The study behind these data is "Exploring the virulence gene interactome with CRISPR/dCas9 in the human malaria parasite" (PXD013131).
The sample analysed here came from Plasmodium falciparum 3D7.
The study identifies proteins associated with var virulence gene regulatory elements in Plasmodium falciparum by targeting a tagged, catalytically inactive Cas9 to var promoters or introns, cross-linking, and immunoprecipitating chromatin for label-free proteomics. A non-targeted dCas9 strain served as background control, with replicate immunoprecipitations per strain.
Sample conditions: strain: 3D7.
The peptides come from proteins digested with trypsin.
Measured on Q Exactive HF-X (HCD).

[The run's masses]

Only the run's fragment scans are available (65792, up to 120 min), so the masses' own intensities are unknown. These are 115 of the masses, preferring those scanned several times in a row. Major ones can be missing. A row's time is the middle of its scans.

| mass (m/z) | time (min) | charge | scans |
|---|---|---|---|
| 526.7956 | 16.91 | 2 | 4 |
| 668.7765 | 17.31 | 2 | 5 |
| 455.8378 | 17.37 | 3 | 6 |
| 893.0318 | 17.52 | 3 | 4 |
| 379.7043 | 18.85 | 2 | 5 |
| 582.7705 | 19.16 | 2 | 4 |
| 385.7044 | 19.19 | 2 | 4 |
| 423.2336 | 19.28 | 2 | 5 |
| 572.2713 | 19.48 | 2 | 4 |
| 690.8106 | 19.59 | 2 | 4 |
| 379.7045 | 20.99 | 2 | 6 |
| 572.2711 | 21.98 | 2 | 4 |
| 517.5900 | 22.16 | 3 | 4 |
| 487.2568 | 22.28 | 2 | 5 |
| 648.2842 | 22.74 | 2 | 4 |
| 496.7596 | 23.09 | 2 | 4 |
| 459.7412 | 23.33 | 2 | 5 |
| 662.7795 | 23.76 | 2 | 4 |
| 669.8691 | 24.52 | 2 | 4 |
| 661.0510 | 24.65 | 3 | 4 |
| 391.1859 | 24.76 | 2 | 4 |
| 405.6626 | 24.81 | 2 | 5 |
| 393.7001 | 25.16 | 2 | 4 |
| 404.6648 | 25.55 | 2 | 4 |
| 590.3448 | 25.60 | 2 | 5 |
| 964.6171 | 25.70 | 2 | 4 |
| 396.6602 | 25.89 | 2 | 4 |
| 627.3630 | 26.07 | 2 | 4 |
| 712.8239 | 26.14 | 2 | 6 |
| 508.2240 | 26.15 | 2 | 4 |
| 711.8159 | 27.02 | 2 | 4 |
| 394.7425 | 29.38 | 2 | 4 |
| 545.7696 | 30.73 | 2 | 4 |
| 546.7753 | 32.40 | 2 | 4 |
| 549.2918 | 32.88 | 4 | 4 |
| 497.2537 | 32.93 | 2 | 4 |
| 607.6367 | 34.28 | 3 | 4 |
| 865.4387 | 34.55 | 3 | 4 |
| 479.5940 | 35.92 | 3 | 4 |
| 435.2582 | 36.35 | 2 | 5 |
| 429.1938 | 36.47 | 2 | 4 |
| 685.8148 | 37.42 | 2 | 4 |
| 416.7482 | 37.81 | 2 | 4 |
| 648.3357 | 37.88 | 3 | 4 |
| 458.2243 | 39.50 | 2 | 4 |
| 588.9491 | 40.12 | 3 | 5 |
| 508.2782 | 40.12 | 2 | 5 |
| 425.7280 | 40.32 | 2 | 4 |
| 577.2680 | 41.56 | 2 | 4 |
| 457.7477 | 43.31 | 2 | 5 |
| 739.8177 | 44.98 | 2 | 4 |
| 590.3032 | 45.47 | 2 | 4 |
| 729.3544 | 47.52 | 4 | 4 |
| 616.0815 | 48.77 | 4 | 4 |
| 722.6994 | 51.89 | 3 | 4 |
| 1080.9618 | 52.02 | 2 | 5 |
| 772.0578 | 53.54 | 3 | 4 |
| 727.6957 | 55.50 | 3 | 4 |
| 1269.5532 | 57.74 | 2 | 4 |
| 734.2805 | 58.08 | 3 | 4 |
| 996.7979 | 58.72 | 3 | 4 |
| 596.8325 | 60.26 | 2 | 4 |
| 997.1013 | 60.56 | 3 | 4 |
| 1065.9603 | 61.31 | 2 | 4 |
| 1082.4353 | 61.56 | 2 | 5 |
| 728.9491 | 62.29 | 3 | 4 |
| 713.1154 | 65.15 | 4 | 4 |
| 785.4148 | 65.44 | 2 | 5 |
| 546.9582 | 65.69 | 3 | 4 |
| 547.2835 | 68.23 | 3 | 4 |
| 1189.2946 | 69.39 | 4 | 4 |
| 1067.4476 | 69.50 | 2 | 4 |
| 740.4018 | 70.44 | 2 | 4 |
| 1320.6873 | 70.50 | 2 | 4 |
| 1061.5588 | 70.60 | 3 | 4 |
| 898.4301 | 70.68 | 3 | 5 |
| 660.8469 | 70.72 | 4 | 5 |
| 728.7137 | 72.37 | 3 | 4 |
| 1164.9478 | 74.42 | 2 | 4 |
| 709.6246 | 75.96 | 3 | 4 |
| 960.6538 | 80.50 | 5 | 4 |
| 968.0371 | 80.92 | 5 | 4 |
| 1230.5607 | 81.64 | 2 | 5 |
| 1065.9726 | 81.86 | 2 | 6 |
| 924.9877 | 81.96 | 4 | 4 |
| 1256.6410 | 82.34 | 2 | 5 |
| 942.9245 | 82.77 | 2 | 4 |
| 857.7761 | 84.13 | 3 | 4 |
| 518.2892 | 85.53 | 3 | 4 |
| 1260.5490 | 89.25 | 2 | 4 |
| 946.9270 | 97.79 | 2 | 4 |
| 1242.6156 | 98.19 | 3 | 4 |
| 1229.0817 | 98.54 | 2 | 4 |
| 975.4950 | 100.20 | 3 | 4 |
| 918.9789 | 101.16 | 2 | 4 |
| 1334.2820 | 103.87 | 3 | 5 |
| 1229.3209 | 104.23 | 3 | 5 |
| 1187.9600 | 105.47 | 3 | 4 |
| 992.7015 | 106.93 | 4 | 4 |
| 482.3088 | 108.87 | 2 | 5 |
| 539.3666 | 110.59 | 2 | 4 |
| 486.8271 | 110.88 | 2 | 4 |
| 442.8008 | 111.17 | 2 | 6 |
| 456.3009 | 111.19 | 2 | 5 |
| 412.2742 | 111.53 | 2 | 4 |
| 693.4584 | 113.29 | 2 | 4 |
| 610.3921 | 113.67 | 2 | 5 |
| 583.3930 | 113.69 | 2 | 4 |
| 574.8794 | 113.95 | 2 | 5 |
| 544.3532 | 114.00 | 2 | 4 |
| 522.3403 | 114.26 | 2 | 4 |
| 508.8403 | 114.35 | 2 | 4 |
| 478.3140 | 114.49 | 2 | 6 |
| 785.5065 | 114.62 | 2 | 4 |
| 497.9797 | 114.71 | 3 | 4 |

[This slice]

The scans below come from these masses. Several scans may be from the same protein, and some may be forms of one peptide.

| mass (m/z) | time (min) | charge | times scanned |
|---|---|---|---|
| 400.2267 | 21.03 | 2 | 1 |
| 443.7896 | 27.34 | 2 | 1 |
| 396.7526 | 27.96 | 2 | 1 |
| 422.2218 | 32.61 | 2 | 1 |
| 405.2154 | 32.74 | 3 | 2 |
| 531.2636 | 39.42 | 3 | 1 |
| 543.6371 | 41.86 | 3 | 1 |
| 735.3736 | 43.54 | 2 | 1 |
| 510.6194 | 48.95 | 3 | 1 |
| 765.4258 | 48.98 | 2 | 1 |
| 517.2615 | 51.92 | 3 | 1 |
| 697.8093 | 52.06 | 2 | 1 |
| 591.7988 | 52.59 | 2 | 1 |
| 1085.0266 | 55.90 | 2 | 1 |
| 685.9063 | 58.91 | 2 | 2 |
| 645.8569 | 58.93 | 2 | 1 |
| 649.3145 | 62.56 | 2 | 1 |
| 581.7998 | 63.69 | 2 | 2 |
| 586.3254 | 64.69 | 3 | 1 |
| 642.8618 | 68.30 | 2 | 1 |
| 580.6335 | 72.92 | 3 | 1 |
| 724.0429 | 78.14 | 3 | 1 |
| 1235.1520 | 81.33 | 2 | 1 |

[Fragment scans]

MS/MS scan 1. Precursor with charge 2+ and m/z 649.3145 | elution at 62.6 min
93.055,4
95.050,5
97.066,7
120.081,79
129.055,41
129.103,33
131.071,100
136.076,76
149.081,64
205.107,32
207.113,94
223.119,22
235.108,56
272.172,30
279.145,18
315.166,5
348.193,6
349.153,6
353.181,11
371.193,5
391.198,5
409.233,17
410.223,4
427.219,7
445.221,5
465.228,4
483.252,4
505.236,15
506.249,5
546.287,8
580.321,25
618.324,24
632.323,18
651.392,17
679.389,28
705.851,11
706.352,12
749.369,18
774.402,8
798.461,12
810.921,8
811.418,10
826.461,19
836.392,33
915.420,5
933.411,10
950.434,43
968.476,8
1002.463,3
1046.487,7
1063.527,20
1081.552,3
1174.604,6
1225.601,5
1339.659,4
Sequences that fit:
* SFLNSMLNESR [99%]
Peak annotations:
207.113 a2
120.081 immonium F
235.108 b2
950.434 y8
836.392 y7
618.324 y5
1063.527 y9
749.369 y6
505.236 y4
933.411 y8-NH3
1046.487 y9-NH3
348.193 b3
391.198 y3
315.166 internal LNS

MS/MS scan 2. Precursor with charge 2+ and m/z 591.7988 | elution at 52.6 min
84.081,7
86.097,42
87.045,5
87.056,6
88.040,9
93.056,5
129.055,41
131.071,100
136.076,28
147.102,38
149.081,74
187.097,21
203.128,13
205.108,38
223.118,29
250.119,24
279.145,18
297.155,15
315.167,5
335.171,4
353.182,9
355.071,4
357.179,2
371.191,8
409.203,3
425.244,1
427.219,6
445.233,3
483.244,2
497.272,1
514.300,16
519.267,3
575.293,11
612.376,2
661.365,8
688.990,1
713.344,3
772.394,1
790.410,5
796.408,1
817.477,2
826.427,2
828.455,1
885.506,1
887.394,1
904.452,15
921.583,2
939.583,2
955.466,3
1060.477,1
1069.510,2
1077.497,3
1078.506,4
Sequences that fit:
* INELNNYFR [90%]
Peak annotations:
86.097 immonium L/I
136.076 immonium Y
87.056 immonium N
955.466 y7
713.344 y5
1069.510 y8
826.427 y6
357.179 b3

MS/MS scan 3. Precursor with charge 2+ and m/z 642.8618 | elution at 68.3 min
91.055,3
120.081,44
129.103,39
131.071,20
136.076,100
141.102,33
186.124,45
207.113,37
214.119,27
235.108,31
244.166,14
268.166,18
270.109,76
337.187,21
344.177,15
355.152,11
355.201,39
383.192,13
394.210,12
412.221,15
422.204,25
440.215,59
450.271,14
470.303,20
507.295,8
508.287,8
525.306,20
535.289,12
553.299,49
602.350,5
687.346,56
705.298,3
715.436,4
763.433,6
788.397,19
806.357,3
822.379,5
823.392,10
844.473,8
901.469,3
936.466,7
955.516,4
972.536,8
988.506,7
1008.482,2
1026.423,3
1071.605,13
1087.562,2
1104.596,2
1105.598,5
Sequences that fit:
* NVVQEIINIDK [90%]
Peak annotations:
186.124 a2
129.103 y1-H2O
214.119 b2
1071.605 y9
972.536 y8
844.473 y7
602.350 y5
715.436 y6
955.516 y8-NH3

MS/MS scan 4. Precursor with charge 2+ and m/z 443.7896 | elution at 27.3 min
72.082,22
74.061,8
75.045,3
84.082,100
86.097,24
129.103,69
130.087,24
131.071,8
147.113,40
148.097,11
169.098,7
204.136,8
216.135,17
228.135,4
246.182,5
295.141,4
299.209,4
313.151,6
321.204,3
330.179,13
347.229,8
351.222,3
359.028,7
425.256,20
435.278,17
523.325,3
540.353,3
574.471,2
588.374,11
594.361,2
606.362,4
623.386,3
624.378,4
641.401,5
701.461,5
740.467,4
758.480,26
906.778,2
Sequences that fit:
* KGLIQISK [99%]
Peak annotations:
84.082 immonium K-NH3
129.103 y1-H2O
147.113 y1
758.480 y7
130.087 y1-NH3
86.097 immonium L/I
435.278 precursor-NH3^2+
216.135 y2-H2O
588.374 y5
347.229 y3
169.098 b2-NH3
701.461 y6
740.467 b7
299.209 b3
540.353 b5
523.325 b5-NH3

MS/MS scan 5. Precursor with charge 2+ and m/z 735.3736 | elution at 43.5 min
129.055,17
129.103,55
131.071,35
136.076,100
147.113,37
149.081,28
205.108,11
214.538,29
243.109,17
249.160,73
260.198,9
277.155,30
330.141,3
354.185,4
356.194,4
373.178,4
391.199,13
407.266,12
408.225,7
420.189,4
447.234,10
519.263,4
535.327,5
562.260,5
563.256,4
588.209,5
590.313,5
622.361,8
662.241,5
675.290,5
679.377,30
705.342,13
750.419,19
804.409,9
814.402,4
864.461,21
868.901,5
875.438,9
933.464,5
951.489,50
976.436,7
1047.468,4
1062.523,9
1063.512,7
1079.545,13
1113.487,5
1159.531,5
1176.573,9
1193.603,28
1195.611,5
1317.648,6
Sequences that fit:
* YLNQSNAGSQFIK [99%]
Peak annotations:
136.076 immonium Y
249.160 a2
129.103 y1-H2O
951.489 y9
147.113 y1
679.377 y6
277.155 b2
1193.603 y11
864.461 y8
750.419 y7
243.109 internal NQ
1079.545 y10
391.199 b3
407.266 y3
1062.523 y10-NH3
260.198 y2
1176.573 y11-NH3
622.361 y5
535.327 y4
420.189 internal GSQF
356.194 internal LNQ
519.263 b4
330.141 internal NQS

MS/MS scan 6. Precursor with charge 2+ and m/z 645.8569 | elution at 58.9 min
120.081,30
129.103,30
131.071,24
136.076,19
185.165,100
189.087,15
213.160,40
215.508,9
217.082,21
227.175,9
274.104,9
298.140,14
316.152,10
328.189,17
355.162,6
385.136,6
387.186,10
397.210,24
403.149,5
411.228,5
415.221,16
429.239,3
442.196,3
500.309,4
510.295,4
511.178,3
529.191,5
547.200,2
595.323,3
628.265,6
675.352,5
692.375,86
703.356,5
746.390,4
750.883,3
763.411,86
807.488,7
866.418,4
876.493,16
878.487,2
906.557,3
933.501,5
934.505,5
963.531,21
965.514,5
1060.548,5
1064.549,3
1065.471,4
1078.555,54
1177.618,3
Sequences that fit:
* LVDSIAPSIYGR [99%]
Peak annotations:
185.165 a2
692.375 y6
763.411 y7
1078.555 y10
213.160 b2
397.210 b4-H2O
963.531 y9
136.076 immonium Y
328.189 b3
415.221 b4
876.493 y8
298.140 internal DSI-H2O
387.186 internal DSIA
316.152 internal DSI
1060.548 y10-H2O
675.352 y6-NH3
510.295 b5-H2O
746.390 y7-NH3
1177.618 y11
595.323 y5
878.487 b9-H2O

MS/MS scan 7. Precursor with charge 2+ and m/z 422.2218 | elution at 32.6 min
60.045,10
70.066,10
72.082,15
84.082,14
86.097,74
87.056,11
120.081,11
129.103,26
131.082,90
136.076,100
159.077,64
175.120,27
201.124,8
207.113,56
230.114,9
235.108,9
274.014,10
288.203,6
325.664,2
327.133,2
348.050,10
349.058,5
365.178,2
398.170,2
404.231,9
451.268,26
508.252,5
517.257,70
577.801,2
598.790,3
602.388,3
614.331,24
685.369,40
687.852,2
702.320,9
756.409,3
Sequences that fit:
* SAAYYLR [98%]
Peak annotations:
136.076 immonium Y
131.082 a2
86.097 immonium L/I
159.077 b2
207.113 internal AY-CO
685.369 y5
175.120 y1
451.268 y3
614.331 y4
60.045 a1
230.114 b3
235.108 internal AY
288.203 y2
756.409 y6
398.170 internal AYY
327.133 internal YY

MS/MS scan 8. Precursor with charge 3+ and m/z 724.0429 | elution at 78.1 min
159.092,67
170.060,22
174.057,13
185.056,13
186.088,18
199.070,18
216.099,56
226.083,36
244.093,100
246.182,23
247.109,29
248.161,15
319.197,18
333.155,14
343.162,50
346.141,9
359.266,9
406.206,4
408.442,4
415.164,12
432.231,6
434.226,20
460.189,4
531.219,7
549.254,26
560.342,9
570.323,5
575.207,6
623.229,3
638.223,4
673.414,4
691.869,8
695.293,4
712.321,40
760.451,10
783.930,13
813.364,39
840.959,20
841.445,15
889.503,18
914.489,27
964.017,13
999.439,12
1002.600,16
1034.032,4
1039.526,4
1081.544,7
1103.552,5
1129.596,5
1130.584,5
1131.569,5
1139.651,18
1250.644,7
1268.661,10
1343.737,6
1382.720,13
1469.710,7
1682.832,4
Sequences that fit:
* NEVFNALNEHLESISNIVK [99%]
Peak annotations:
244.093 b2
216.099 a2
343.162 b3
226.083 b2-H2O
914.489 y16^2+
246.182 y2
840.959 y15^2+
1139.651 y10
889.503 y8
186.088 internal NA
1002.600 y9
333.155 internal FNA
964.017 y17^2+
1382.720 y12
783.930 y14^2+
1268.661 y11
760.451 y7
560.342 y5
359.266 y3
691.869 y12^2+
570.323 y10^2+
673.414 y6

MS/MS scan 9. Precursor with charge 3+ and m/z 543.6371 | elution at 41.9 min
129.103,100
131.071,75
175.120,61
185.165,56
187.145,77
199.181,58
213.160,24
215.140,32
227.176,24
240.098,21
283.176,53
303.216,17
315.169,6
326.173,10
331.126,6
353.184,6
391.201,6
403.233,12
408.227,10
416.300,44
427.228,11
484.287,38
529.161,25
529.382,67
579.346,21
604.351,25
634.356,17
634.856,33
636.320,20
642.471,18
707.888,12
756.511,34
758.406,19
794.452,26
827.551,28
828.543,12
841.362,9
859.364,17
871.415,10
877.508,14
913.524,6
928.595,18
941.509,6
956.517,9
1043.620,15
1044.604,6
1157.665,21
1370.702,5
Sequences that fit:
* LTEQNDTANIILKR [99%]
Peak annotations:
187.145 a2
529.382 y4
175.120 y1
199.181 internal II-CO
416.300 y3
756.511 y6
634.856 y11-NH3^2+
215.140 b2
827.551 y7
227.176 internal II
1157.665 y10
579.346 y10^2+
758.406 y13^2+
642.471 y5
928.595 y8
303.216 y2
634.356 y11-H2O^2+
1043.620 y9
707.888 y12^2+
326.173 b3-H2O
331.126 internal NDT

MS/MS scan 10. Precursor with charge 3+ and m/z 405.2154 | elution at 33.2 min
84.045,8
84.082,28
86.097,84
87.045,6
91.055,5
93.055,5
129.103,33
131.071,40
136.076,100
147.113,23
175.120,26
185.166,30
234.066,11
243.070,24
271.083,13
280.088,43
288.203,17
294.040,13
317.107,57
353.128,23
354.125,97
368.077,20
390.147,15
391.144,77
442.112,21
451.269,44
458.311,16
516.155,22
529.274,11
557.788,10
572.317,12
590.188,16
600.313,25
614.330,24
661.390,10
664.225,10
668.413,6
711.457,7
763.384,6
Relative to scan 7, the neutral mass is about 370.20 Da heavier. Shared peaks include scan 7's y1, y2, y3 and y4. Shifted by that mass: scan 7's b2 to 529.274 (b5 here), b3 to 600.313 (b6 here).
Sequences that fit:
* VDRSAAYYLR [99%]
Peak annotations:
136.076 immonium Y
86.097 immonium L/I
451.269 y3
175.120 y1
600.313 b6
614.330 y4
288.203 y2
572.317 a6
529.274 b5
557.788 y9^2+
763.384 b7

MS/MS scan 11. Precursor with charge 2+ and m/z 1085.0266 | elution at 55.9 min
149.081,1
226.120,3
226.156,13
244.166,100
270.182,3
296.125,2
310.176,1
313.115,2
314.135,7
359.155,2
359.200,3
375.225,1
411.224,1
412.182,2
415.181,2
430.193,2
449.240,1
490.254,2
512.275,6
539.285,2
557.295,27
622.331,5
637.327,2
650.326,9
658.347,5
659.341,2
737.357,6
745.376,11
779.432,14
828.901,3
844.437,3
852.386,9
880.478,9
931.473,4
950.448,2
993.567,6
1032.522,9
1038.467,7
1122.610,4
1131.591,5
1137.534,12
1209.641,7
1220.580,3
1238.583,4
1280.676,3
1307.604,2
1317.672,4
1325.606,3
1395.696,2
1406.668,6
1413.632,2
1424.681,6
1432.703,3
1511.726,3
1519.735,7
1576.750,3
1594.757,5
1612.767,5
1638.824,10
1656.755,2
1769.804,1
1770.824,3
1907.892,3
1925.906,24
Sequences that fit:
* GVLEGGHSDWVTSVSTPTDPK [99%]
Peak annotations:
244.166 y2
557.295 y5
1925.906 b19
226.156 y2-H2O
1137.534 b11
745.376 y7
650.326 b7
852.386 b9
1032.522 y10
1038.467 b10
1519.735 y14
314.135 internal PTD
1424.681 b14
737.357 b8
1406.668 b14-H2O
1612.767 b16
622.331 a7
1594.757 b16-H2O
1131.591 y11
658.347 y6
1238.583 b12
931.473 y9
1317.672 y12
1432.703 y13
1325.606 b13
1907.892 b19-H2O
1511.726 b15
270.182 b3
844.437 y8
1770.824 y17
828.901 y15^2+
1220.580 b12-H2O
1307.604 b13-H2O
539.285 y5-H2O
296.125 internal PTD-H2O
415.181 internal TPTD
950.448 y18^2+
659.341 y12^2+

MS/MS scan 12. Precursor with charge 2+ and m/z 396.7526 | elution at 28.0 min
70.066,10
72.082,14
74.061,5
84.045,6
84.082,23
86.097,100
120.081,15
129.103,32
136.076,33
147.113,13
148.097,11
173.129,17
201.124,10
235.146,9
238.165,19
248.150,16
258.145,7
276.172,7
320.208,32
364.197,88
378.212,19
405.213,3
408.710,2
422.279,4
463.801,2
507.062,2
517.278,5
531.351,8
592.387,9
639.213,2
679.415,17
Sequences that fit:
* LSGLFKK [98%]
Peak annotations:
86.097 immonium L/I
129.103 y1-H2O
84.082 immonium K-NH3
679.415 y6
173.129 a2
120.081 immonium F
147.113 y1
201.124 b2
592.387 y5
258.145 b3
422.279 y3
405.213 internal SGLF

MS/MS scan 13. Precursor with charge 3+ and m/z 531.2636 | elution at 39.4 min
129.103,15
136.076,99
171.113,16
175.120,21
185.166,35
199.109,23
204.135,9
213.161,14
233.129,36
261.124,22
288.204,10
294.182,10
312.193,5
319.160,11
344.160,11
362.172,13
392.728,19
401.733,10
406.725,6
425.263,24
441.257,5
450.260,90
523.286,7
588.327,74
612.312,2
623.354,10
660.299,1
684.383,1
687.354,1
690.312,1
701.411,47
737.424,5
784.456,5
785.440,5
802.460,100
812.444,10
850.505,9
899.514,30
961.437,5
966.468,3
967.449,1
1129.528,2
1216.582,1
Sequences that fit:
* VLYSYNNDPIHEK [90%]
Peak annotations:
136.076 immonium Y
185.166 a2
129.103 y1-H2O
213.161 b2
623.354 y5
966.468 y8
1129.528 y9
690.312 y11^2+

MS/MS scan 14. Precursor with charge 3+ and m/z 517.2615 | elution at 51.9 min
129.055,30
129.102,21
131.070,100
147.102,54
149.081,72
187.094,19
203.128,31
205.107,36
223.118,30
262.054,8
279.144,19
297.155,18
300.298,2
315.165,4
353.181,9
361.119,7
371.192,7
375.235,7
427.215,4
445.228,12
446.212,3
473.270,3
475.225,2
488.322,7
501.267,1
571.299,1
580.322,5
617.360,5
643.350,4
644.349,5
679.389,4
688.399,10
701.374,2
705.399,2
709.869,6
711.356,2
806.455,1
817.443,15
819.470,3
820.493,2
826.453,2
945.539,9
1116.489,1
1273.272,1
Sequences that fit:
* MMDNIKEAEISLR [90%]
Peak annotations:
817.443 y7
688.399 y6
945.539 y8
488.322 y4
375.235 y3
709.869 y12^2+
644.349 y11^2+
617.360 y5
473.270 y8^2+

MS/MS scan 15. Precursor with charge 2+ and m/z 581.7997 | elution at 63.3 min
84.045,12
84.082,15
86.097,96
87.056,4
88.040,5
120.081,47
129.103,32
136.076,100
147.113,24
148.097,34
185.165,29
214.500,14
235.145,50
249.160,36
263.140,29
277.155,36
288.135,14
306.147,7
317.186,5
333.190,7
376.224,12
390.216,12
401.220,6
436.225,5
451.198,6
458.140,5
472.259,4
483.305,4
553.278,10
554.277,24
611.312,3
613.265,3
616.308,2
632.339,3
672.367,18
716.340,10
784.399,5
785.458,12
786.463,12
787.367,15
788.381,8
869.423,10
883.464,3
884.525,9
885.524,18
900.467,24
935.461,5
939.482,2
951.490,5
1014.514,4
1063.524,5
Sequences that fit:
* VYLAYYGWK [99%]
Peak annotations:
136.076 immonium Y
86.097 immonium L/I
235.145 a2
249.160 internal YL-CO
277.155 internal YL
129.103 y1-H2O
263.140 b2
900.467 y7
147.113 y1
84.082 immonium K-NH3
787.367 y6
376.224 b3
390.216 y3
716.340 y5
553.278 y4
333.190 y2
1063.524 y8

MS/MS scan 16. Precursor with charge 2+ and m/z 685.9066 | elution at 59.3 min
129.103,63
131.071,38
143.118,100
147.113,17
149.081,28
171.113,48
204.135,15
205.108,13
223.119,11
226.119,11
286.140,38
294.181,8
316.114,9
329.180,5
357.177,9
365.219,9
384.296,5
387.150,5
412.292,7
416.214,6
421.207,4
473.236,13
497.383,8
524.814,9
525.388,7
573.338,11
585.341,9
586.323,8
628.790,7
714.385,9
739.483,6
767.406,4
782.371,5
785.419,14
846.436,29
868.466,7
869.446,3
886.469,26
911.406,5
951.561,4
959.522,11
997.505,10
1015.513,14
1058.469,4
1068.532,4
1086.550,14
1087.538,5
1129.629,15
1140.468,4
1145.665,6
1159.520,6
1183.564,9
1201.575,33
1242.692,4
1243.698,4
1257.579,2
Sequences that fit:
* KLGILPYLGPDGK [99%]
Peak annotations:
129.103 y1-H2O
846.436 y8
147.113 y1
1129.629 y11
204.135 y2
473.236 y5
959.522 y9
586.323 y6
412.292 b4
416.214 y4
384.296 a4

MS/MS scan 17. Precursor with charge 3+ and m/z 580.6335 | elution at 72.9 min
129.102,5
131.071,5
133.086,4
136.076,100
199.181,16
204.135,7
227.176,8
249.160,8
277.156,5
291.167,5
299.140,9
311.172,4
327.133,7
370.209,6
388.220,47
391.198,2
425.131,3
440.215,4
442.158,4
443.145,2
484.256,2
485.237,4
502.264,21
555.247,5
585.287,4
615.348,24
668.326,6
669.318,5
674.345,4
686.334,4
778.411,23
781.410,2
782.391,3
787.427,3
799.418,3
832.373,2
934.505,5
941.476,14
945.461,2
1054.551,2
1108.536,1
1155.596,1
Sequences that fit:
* LLDNETLYYLNPSGK [99%]
Peak annotations:
136.076 immonium Y
388.220 y4
615.348 y6
778.411 y7
502.264 y5
199.181 a2
941.476 y8
299.140 internal YY-CO
227.176 b2
249.160 internal LY-CO
204.135 y2
327.133 internal YY
668.326 b6-H2O
370.209 y4-H2O
291.167 y3
129.102 y1-H2O
277.156 internal LY
440.215 internal LYY
686.334 b6
585.287 b5
485.237 y5-NH3
799.418 b7
782.391 b7-NH3
391.198 internal YLN
484.256 y5-H2O
781.410 b7-H2O
1054.551 y9
945.461 b8-NH3

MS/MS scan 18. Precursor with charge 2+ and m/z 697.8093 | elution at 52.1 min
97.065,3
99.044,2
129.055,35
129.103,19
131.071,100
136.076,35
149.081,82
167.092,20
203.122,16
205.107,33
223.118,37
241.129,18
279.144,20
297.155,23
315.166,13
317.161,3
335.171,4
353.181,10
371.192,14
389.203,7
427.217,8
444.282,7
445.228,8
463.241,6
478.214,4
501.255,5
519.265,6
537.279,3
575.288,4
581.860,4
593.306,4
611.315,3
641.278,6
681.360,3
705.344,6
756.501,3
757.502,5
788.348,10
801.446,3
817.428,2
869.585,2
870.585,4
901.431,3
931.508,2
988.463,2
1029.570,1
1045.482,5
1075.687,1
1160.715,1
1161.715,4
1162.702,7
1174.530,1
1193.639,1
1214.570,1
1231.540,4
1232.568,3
Sequences that fit:
* YGEGSIFYDESK [90%]
Peak annotations:
136.076 immonium Y
129.103 y1-H2O
788.348 y6
641.278 y5
1045.482 y9
1231.540 y11
478.214 y4
901.431 y7
988.463 y8
1174.530 y10

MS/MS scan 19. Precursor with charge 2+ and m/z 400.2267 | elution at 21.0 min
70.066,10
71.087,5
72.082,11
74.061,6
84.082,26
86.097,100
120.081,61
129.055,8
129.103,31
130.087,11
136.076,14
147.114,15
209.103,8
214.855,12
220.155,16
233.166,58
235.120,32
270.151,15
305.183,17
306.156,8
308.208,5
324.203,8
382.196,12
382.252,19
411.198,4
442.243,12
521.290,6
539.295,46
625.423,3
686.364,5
Sequences that fit:
* IFPHASK [98%]
Peak annotations:
86.097 immonium L/I
120.081 immonium F
233.166 a2
539.295 y5
235.120 internal PH
129.103 y1-H2O
84.082 immonium K-NH3
305.183 y3
270.151 y5^2+
147.114 y1
442.243 y4
130.087 y1-NH3
70.066 immonium P
209.103 internal HA
306.156 internal PHA
521.290 y5-H2O
686.364 y6

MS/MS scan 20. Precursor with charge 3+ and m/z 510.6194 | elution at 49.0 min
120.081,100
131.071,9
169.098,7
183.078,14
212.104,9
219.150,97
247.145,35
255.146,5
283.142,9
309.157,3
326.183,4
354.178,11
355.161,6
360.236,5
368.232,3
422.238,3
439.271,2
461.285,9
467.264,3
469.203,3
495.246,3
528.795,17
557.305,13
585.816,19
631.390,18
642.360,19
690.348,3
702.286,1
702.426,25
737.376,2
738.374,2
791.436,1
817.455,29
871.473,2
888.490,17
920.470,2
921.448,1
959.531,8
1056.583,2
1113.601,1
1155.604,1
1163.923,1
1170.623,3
Sequences that fit:
* FVLGGPAADAGLTGRK [99%]
Peak annotations:
120.081 immonium F
219.150 a2
247.145 b2
817.455 y8
702.426 y7
585.816 y13^2+
642.360 b7
631.390 y6
528.795 y11^2+
888.490 y9
557.305 y12^2+
461.285 y4
212.104 internal GGP
283.142 internal GGPA
959.531 y10
169.098 internal PA
355.161 internal PAAD
360.236 y3
1170.623 b13
871.473 y9-NH3
1056.583 y11
1113.601 y12

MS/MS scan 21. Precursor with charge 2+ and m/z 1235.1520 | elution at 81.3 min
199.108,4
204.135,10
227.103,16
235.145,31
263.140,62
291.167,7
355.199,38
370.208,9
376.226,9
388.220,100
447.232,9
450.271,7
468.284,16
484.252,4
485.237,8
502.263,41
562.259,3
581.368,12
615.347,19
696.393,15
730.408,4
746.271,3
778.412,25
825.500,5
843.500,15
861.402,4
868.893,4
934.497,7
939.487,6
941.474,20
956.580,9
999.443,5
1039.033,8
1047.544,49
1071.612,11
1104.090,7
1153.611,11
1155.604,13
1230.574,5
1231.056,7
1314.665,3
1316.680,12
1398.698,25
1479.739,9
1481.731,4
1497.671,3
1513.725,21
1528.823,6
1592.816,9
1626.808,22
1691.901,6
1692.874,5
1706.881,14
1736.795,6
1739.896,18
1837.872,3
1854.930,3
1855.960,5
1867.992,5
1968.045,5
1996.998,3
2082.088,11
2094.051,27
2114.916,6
Against scan 17, this peptide measures about 729.41 Da heavier. Shared peaks include that scan's y2, y3, y4, y5, y6, y7 and y8. Shifted by that mass: that scan's b2 to 956.580 (b8 here), b7 to 1528.823 (b13 here).
Sequences that fit:
* YVIPEKLLDNETLYYLNPSGK [99%]
Peak annotations:
388.220 y4
263.140 b2
1047.544 y18^2+
502.263 y5
355.199 internal PEK
235.145 a2
778.412 y7
1398.698 y12
1626.808 y14
1513.725 y13
941.474 y8
615.347 y6
1739.896 y15
468.284 internal IPEK
227.103 internal PE
696.393 internal PEKLLD
843.500 b7
1155.604 y10
581.368 internal PEKLL
1071.612 b9
2082.088 b17
1153.611 y20^2+
204.135 y2
376.226 b3
370.208 y4-H2O
956.580 b8
1039.033 y18-NH3^2+
485.237 y5-NH3
1104.090 y19^2+
934.497 y16^2+
291.167 y3
1691.901 b14
1528.823 b13
1968.045 b16
825.500 b7-H2O
1867.992 y16
199.108 internal PE-CO
484.252 y5-H2O
730.408 b6

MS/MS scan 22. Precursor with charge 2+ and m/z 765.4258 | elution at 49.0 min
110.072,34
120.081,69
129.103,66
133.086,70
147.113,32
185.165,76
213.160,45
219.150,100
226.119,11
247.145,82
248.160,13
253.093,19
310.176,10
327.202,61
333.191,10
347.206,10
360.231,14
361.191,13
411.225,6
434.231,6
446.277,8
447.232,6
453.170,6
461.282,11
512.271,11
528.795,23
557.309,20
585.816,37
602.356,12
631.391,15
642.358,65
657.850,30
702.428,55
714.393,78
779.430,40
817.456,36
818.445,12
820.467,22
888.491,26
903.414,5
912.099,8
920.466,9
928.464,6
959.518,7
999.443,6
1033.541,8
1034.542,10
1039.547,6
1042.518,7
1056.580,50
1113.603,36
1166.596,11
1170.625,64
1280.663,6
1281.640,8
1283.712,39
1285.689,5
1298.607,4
The same neutral mass as scan 20, in a different charge state and at about the same time. Shared peaks include scan 20's y7, y8, y9, y11, y11^2+, y12, y12^2+ and y13^2+.
Sequences that fit:
* FVLGGPAADAGLTGRK [99%]
Peak annotations:
219.150 a2
247.145 b2
185.165 internal VL-CO
120.081 immonium F
129.103 y1-H2O
642.358 b7
1170.625 b13
327.202 internal VLGG
702.428 y7
1056.580 y11
213.160 internal VL
1283.712 y14
585.816 y13^2+
1113.603 y12
817.456 y8
147.113 y1
888.491 y9
528.795 y11^2+
557.309 y12^2+
631.391 y6
360.231 b3
226.119 internal GPA
461.282 y4
1039.547 y11-NH3

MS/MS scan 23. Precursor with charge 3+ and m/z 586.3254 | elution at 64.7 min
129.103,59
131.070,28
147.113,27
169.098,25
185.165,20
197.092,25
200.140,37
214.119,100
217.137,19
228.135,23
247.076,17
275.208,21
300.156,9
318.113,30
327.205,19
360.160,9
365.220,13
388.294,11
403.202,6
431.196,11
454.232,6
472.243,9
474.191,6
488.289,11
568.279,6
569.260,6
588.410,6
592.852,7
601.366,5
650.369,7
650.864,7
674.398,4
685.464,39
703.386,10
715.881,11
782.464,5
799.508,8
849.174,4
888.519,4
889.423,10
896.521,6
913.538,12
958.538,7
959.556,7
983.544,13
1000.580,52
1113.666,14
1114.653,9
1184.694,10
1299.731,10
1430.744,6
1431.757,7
Sequences that fit:
* VNIMDALSNNPSLIKK [99%]
Peak annotations:
214.119 b2
129.103 y1-H2O
1000.580 y9
685.464 y6
200.140 internal NI-CO
318.113 internal MDA
147.113 y1
197.092 b2-NH3
228.135 internal NI
275.208 y2
327.205 b3
247.076 internal MD
1113.666 y10
983.544 y9-NH3
388.294 y3
431.196 internal IMDA
1299.731 y12
1184.694 y11
300.156 internal DAL
360.160 internal IMD
799.508 y7
592.852 y11^2+
650.864 y12^2+ isotope
650.369 y12^2+
896.521 y8-NH3
588.410 y5

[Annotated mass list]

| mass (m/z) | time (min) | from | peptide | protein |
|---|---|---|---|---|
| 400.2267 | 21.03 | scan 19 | IFPHASK | Inosine-5'-monophosphate dehydrogenase (Q8I2U5) |
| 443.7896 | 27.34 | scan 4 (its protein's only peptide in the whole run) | KGLIQISK | GYF domain-containing protein (Q8IJ89) (rests on one peptide) |
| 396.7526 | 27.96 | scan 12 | LSGLFKK | Uncharacterized protein (C6KSL9) |
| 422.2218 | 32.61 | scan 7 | SAAYYLR | S-adenosylmethionine synthase (Q7K6A4) |
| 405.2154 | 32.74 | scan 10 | VDRSAAYYLR | S-adenosylmethionine synthase (Q7K6A4) |
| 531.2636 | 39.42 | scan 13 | VLYSYNNDPIHEK | DNA polymerase (Q9U0H1) |
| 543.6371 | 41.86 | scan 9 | LTEQNDTANIILKR | DNA helicase (Q8IEE5) |
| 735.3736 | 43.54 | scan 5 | YLNQSNAGSQFIK | DNA helicase (Q8IEE5) |
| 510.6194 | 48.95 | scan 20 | FVLGGPAADAGLTGRK | S-adenosylmethionine synthase (Q7K6A4) |
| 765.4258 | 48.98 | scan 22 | FVLGGPAADAGLTGRK | S-adenosylmethionine synthase (Q7K6A4) |
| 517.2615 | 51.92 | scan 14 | MMDNIKEAEISLR | Receptor for activated c kinase (Q8IBA0) |
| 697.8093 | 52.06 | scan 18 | YGEGSIFYDESK | MSP7-like protein (Q8IDY3) |
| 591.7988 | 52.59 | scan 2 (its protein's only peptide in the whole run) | INELNNYFR | Myosin-A (Q9U3U9) (rests on one peptide) |
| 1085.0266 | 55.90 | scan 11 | GVLEGGHSDWVTSVSTPTDPK | Receptor for activated c kinase (Q8IBA0) |
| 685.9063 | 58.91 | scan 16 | KLGILPYLGPDGK | S-adenosylmethionine synthase (Q7K6A4) |
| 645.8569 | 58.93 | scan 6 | LVDSIAPSIYGR | DNA helicase (Q8IEE5) |
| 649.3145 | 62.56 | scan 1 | SFLNSMLNESR | DNA helicase (Q8IEE5) |
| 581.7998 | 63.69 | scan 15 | VYLAYYGWK | DNA helicase (Q8IEE5) |
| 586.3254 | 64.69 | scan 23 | VNIMDALSNNPSLIKK | MSP7-like protein (Q8IDY3) |
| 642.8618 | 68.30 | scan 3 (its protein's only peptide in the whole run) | NVVQEIINIDK | Zinc finger protein, putative (Q8IL66) (rests on one peptide) |
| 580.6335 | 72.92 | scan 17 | LLDNETLYYLNPSGK | S-adenosylmethionine synthase (Q7K6A4) |
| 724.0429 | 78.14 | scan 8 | NEVFNALNEHLESISNIVK | MSP7-like protein (Q8IDY3) |
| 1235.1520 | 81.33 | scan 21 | YVIPEKLLDNETLYYLNPSGK | S-adenosylmethionine synthase (Q7K6A4) |

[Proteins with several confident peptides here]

- Scans 1, 5, 6, 9 and 15: 5 peptides of DNA helicase (PF3D7_1317100, Q8IEE5). These scans cover residues 53-76, 164-172, 465-478 and 520-531 of its 1005 residues.
- Scans 7, 10, 16, 17, 20, 21 and 22: 6 peptides of S-adenosylmethionine synthase (PF3D7_0922200, Q7K6A4). These scans cover residues 162-174, 225-261 and 286-295 of its 402 residues.
- Scans 8, 18 and 23: 3 peptides of MSP7-like protein (PF3D7_1334500, Q8IDY3). These scans cover residues 37-71 and 95-106 of its 593 residues.
- Scans 11 and 14: 2 peptides of Receptor for activated c kinase (PF3D7_0826700, Q8IBA0). These scans cover residues 1-34 of its 323 residues.